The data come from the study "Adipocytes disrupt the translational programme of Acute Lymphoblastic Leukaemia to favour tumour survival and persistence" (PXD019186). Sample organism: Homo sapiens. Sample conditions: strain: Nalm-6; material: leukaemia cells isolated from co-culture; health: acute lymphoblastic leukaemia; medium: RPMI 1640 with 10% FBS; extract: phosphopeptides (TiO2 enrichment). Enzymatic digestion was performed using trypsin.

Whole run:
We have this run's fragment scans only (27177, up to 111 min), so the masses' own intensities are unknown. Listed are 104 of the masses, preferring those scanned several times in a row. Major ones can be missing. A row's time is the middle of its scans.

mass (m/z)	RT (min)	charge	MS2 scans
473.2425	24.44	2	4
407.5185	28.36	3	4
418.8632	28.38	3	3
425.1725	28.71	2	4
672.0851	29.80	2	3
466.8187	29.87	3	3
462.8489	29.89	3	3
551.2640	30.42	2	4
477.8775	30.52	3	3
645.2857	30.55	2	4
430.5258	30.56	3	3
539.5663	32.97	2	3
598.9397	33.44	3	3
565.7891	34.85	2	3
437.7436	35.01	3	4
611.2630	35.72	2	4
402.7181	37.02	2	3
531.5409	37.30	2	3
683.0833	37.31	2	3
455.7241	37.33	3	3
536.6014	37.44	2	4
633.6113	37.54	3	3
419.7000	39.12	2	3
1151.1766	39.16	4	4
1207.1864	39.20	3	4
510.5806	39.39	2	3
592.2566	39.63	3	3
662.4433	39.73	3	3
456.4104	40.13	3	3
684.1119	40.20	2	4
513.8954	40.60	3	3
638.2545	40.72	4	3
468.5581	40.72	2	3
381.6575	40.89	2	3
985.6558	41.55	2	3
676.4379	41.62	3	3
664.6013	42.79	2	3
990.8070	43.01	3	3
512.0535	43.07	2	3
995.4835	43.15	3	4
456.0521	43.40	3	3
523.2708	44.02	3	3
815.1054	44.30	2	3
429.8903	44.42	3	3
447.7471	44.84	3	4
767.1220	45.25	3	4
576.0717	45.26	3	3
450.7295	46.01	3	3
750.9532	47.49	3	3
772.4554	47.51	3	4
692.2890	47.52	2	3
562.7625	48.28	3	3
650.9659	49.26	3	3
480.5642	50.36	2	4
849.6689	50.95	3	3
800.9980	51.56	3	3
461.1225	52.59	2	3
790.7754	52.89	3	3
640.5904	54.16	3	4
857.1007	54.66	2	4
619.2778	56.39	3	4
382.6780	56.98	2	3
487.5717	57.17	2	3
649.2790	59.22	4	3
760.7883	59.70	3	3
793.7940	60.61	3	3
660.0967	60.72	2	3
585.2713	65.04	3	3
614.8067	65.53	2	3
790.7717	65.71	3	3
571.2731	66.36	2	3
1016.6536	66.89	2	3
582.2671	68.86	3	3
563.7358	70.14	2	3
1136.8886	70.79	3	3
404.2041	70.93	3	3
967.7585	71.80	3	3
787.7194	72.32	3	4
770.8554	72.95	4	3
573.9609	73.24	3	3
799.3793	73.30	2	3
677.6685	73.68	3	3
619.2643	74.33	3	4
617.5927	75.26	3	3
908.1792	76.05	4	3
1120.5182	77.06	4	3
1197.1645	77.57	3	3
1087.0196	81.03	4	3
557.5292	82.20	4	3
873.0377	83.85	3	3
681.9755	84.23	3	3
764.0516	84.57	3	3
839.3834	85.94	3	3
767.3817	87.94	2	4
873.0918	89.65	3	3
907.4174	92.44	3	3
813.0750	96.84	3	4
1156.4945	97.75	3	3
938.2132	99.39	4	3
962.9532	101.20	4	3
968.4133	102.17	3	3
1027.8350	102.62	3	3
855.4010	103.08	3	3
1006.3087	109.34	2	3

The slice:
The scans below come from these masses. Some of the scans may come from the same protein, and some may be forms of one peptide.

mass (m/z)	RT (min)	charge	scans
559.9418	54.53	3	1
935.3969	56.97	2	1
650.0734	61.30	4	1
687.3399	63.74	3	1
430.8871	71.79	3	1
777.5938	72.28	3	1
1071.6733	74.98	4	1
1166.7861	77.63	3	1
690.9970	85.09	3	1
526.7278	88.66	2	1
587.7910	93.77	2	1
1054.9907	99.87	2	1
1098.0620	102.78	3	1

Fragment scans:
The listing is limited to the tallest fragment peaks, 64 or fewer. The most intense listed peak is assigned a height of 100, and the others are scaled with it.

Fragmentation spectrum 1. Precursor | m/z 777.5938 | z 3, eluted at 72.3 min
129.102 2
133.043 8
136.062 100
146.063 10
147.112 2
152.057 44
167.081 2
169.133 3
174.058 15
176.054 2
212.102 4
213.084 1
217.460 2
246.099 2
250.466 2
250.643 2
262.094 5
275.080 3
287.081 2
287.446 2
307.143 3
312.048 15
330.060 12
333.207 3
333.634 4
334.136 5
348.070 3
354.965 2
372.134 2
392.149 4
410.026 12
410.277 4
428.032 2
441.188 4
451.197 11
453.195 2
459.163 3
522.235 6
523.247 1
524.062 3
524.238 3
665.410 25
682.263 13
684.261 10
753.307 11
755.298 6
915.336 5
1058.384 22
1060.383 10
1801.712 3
Marked peaks:
129.102: y1-H2O
133.043: imm(C(cam))
147.112: y1
307.143: y2
451.197: y4
522.235: y5
682.263: y6
Best candidate: (ac)-M(ox)DPNC(cam)SC(cam)AAGVS(ph)C(cam)TC(cam)AGSC(cam)K - 0.70 / (ac)-M(ox)DPNC(cam)SC(cam)AAGVSC(cam)T(ph)C(cam)AGSC(cam)K - 0.10 / (ac)-M(ox)DPNC(cam)S(ph)C(cam)AAGVSC(cam)TC(cam)AGSC(cam)K - 0.10
Source protein: Metallothionein-1F (MT1F, P04733)

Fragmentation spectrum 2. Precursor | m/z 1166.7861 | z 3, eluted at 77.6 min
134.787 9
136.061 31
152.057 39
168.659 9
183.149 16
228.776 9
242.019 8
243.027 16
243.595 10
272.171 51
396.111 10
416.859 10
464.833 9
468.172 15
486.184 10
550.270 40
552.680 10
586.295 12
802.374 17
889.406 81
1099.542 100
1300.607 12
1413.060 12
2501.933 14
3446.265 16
Marked peaks:
272.171: y2
486.184: b5-H3PO4
550.270: y10^2
586.295: y5
802.374: y7
889.406: y8
1099.542: y10
1300.607: y13
Best candidate: ESES(ph)ALMEDRDESEVS(ph)DEGGSPISSEGQEPR - 0.15 / ESES(ph)ALMEDRDES(ph)EVSDEGGSPISSEGQEPR - 0.10 / ES(ph)ESALMEDRDESEVS(ph)DEGGSPISSEGQEPR - 0.10 / ES(ph)ESALMEDRDES(ph)EVSDEGGSPISSEGQEPR - 0.10
Source protein: Cyclin-G-associated kinase (GAK, O14976), if the peptide is right

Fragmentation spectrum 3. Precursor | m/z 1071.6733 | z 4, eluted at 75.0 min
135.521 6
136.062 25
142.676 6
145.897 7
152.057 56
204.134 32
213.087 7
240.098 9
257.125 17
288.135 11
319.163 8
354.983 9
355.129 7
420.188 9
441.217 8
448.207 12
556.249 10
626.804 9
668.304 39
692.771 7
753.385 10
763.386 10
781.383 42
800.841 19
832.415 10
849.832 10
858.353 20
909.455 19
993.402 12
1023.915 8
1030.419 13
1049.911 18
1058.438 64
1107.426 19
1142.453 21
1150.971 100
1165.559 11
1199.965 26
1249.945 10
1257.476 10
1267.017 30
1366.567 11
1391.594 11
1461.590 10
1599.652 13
Marked peaks:
204.134: y2
288.135: b3-H2O
319.163: y3
420.188: int. GYQA
448.207: y4
668.304: b6
763.386: b7-H2O
781.383: b7
832.415: y7
849.832: y15-H3PO4^2
909.455: b8
993.402: y18-H3PO4^2
1107.426: y21-H3PO4^2
1165.559: b10
1391.594: y12
Best candidate: FTGYQAIQQQSSSETEGEGGNTADAS(ph)S(ph)EEEGDRVEEDGK picked at isotope +1 - 0.60 / FTGYQAIQQQSSSETEGEGGNT(ph)ADASS(ph)EEEGDRVEEDGK picked at isotope +1 - 0.10 / FTGYQAIQQQSSSETEGEGGNT(ph)ADAS(ph)SEEEGDRVEEDGK picked at isotope +1 - 0.05
Source protein: Hepatoma-derived growth factor-related protein 3 (HDGFL3, Q9Y3E1), if the peptide is right

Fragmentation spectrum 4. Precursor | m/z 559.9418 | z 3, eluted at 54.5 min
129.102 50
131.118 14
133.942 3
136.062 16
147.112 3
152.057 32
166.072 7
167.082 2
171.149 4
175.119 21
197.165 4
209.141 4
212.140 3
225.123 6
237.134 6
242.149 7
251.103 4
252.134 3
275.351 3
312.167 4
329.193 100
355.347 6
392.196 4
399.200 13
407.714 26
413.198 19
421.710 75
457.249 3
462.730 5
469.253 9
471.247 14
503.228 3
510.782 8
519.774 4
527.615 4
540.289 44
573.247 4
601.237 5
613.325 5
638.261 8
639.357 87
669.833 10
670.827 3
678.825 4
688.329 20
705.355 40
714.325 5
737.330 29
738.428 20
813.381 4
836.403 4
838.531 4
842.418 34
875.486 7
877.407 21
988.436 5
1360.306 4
Marked peaks:
175.119: y1
209.141: int. HV-CO
237.134: int. HV
312.167: y3-NH3
329.193: y3
413.198: b7-NH3^2
421.710: b7^2
462.730: b8-NH3^2
469.253: y5-H3PO4
471.247: b8^2
540.289: y6-H3PO4
638.261: y6
639.357: y7-H3PO4
669.833: y13-H3PO4^2
688.329: b6-NH3
705.355: b6
737.330: y7
738.428: y8-H3PO4
836.403: y8
842.418: b7
875.486: y9-H3PO4
Best candidate: KLDYGQHVVAGT(ph)PGR - 0.99
Source protein: Eukaryotic initiation factor 4A-III (EIF4A3, P38919)

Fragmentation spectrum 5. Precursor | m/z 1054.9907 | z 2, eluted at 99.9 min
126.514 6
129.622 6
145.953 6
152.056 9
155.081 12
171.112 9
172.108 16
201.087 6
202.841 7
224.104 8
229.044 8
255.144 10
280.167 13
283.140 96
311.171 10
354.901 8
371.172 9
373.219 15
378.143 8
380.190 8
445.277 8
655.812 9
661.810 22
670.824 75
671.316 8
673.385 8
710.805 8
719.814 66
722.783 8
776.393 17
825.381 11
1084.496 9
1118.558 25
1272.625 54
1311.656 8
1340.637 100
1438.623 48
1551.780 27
Marked peaks:
171.112: b2
311.171: b4-H2O
378.143: int. PLS(ph)
445.277: y5
671.316: y14-H3PO4^2
673.385: y7
776.393: y16-H3PO4^2
825.381: y16^2
1118.558: y11
1272.625: y13
1551.780: y16-H3PO4
Best candidate: VAASMPLS(ph)PGGQMEEVAGAVK - 0.90
Source protein: Histone-lysine N-methyltransferase 2B (KMT2B, Q9UMN6)

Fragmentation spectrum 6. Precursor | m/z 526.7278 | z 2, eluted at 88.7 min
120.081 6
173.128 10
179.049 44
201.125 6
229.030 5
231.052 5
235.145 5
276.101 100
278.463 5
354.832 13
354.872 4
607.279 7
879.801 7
Marked peaks:
173.128: a2
179.049: y1
201.125: b2
276.101: y2
Best candidate: SLAS(ph)PLQPC(cam) - 0.60
Source protein: Transcriptional activator Myb (MYB, P10242), if the peptide is right

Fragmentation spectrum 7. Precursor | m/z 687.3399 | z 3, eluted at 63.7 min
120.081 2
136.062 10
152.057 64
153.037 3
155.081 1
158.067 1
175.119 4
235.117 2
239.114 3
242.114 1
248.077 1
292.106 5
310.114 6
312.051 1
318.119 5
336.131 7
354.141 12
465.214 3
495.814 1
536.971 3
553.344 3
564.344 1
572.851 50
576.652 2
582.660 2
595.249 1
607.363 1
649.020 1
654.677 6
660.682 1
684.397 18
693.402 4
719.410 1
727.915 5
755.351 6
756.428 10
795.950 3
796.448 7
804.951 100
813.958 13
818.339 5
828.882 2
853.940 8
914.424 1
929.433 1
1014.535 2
Marked peaks:
155.081: int. PG
175.119: y1
235.117: int. HP
239.114: int. TH
242.114: int. PGS
336.131: b3-H2O
354.141: b3
495.814: y9^2
553.344: y5
572.851: y11^2
595.249: b6
607.363: y12-H3PO4^2
654.677: precursor-H3PO4^3
684.397: y14-H3PO4^2
727.915: y15-H3PO4^2
756.428: y16-H3PO4^2
804.951: y17-H3PO4^2
818.339: b9-H3PO4
853.940: y17^2
Best candidate: DTHPGSPGS(ph)PGPALRPLPAR - 0.90
Source protein: Zinc finger protein 444 (ZNF444, Q8N0Y2)

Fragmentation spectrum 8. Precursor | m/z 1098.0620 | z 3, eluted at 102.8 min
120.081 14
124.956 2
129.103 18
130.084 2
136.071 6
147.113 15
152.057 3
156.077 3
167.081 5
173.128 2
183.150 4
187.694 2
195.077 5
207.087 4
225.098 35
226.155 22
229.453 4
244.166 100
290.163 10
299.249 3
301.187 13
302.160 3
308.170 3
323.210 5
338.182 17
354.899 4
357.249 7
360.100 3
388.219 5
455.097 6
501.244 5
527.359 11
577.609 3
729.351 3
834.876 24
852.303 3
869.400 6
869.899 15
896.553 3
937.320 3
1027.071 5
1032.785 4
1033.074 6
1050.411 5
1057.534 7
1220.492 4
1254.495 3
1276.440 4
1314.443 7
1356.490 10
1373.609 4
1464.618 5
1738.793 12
Marked peaks:
120.081: imm(F)
129.103: y1-H2O
147.113: y1
207.087: b2-H2O
225.098: b2
226.155: y2-H2O
244.166: y2
338.182: b3
357.249: y3
501.244: b4
527.359: y5
1057.534: y9
Best candidate: HSIYS(ph)S(ph)DEDDEDFEMC(cam)DHDYDGLLPK - 0.75 / HSIY(ph)SS(ph)DEDDEDFEMC(cam)DHDYDGLLPK - 0.05 / HSIY(ph)S(ph)SDEDDEDFEMC(cam)DHDYDGLLPK - 0.05
Source protein: Transcriptional activator Myb (MYB, P10242)

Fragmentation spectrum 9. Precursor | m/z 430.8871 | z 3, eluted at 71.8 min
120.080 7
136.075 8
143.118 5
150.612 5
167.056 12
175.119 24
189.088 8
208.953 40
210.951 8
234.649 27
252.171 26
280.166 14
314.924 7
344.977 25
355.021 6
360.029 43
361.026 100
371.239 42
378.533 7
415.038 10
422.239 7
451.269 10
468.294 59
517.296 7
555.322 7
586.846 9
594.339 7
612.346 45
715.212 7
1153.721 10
Marked peaks:
175.119: y1
189.088: b2
234.649: y4^2
371.239: y3
451.269: y4-NH3
468.294: y4
555.322: y5
594.339: y6-H2O
612.346: y6
Best candidate: STS(ph)PIIGSPPVR - 0.90
Source protein: Protein PAT1 homolog 1 (PATL1, Q86TB9)

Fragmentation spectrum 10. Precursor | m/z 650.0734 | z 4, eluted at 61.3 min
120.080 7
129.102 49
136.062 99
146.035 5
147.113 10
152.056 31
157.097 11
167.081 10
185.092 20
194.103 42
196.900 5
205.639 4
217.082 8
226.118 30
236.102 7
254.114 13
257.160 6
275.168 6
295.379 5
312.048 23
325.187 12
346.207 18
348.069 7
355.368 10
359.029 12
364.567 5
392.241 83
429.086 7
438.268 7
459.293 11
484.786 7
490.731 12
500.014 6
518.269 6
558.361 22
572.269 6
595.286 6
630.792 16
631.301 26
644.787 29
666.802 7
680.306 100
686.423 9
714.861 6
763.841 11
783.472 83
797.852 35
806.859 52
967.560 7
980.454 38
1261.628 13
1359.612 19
Marked peaks:
129.102: y1-H2O
147.113: y1
157.097: int. PS-CO
167.081: int. PS-H2O
185.092: int. PS
217.082: b2
226.118: int. PQ
257.160: y2-H2O
275.168: y2
325.187: int. PQV
346.207: y3
392.241: y7^2
438.268: int. PQVL
459.293: y4
490.731: b9-H3PO4^2
558.361: y5
644.787: b11^2
680.306: b12^2
686.423: y6
763.841: b14-NH3^2
783.472: y7
806.859: b15-H2O^2
967.560: y9
980.454: b9-H3PO4
1261.628: b12-H3PO4
1359.612: b12
Best candidate: TDSQSVRHS(ph)PIAPSSPSPQVLAQK - 0.40 / TDS(ph)QSVRHSPIAPSSPSPQVLAQK - 0.35 / TDSQS(ph)VRHSPIAPSSPSPQVLAQK - 0.20
Source protein: Inner centromere protein (INCENP, Q9NQS7)

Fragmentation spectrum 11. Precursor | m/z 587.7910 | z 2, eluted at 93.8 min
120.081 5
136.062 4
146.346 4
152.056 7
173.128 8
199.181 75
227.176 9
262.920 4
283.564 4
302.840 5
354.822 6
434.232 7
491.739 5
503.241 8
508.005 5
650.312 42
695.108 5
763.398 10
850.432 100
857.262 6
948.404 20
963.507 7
Marked peaks:
120.081: imm(F)
199.181: a2
227.176: b2
434.232: y4
503.241: y5-H3PO4
650.312: y6-H3PO4
763.398: y7-H3PO4
850.432: y8-H3PO4
948.404: y8
963.507: y9-H3PO4
Best candidate: IISIFS(ph)GTEK - 0.80 / IISIFSGT(ph)EK - 0.15
Source protein: Serine/threonine-protein kinase PAK 2 (PAK2, Q13177)

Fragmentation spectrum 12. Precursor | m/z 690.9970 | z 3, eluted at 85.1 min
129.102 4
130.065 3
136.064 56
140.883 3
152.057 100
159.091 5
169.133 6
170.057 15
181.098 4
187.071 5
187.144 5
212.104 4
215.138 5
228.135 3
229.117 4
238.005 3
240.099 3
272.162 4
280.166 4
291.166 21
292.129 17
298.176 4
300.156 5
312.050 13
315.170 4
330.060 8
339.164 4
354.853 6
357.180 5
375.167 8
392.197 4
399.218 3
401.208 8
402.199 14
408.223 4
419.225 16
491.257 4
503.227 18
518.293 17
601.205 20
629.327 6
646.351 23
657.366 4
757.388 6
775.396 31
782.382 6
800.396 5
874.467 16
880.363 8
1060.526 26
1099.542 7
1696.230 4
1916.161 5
Marked peaks:
129.102: y1-H2O
187.071: int. GE
187.144: int. TL-CO
215.138: int. TL
228.135: int. QV
229.117: int. EV
272.162: int. TLG
280.166: int. PVT-H2O
291.166: y3
292.129: b2
298.176: int. PVT
300.156: int. LGE
315.170: y6-NH3^2
375.167: b3-H3PO4
402.199: y4-NH3
419.225: y4
503.227: b4-H3PO4
518.293: y5
601.205: b4
629.327: y6-NH3
646.351: y6
757.388: y7-H2O
775.396: y7
800.396: b7-H3PO4
874.467: y8
880.363: b7-H2O
1060.526: y10
1099.542: b10-H3PO4
Best candidate: YQT(ph)QPVTLGEVEQVQSGK - 0.98
Source protein: Isoform 2 of Supervillin (SVIL, O95425-2) (or a close relative)

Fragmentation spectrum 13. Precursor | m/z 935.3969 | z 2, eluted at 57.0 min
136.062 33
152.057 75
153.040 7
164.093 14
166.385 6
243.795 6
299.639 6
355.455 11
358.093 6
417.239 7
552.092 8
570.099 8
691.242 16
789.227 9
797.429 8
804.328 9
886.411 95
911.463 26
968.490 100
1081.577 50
Marked peaks:
691.242: b7-H3PO4
789.227: b7
797.429: y9
804.328: b8-H3PO4
886.411: precursor-H3PO4^2
911.463: y11
968.490: y12
1081.577: y13
Best candidate: (pyro)-QNS(ph)GDSHLGGGPAATAGGPR - 0.40 / (pyro)-QNSGDS(ph)HLGGGPAATAGGPR - 0.20
Source protein: Sex comb on midleg-like protein 4 (SCML4, Q8N228), if the peptide is right

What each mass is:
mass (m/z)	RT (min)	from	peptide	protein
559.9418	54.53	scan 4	KLDYGQHVVAGT(ph)PGR	EIF4A3
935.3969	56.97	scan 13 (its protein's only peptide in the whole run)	(pyro)-QNS(ph)GDSHLGGGPAATAGGPR (only a guess)	SCML4, if the peptide is right (rests on one peptide)
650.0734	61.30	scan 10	TDSQSVRHS(ph)PIAPSSPSPQVLAQK (site uncertain)	INCENP
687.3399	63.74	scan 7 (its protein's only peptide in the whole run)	DTHPGSPGS(ph)PGPALRPLPAR	ZNF444 (rests on one peptide)
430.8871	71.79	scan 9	STS(ph)PIIGSPPVR	PATL1
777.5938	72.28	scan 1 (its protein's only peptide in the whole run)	(ac)-M(ox)DPNC(cam)SC(cam)AAGVS(ph)C(cam)TC(cam)AGSC(cam)K (site uncertain)	MT1F (rests on one peptide)
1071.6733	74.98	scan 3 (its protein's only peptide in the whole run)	FTGYQAIQQQSSSETEGEGGNTADAS(ph)S(ph)EEEGDRVEEDGK picked at isotope +1 (uncertain)	HDGFL3, if the peptide is right (rests on one peptide)
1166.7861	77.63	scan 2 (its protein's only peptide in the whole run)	ESES(ph)ALMEDRDESEVS(ph)DEGGSPISSEGQEPR (only a guess)	GAK, if the peptide is right (rests on one peptide)
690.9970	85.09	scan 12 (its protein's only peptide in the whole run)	YQT(ph)QPVTLGEVEQVQSGK	SVIL (or a close relative) (rests on one peptide)
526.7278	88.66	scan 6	SLAS(ph)PLQPC(cam) (uncertain)	MYB, if the peptide is right
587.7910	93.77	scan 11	IISIFS(ph)GTEK (site uncertain)	PAK2
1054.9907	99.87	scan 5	VAASMPLS(ph)PGGQMEEVAGAVK	KMT2B
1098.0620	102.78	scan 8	HSIYS(ph)S(ph)DEDDEDFEMC(cam)DHDYDGLLPK (site uncertain)	MYB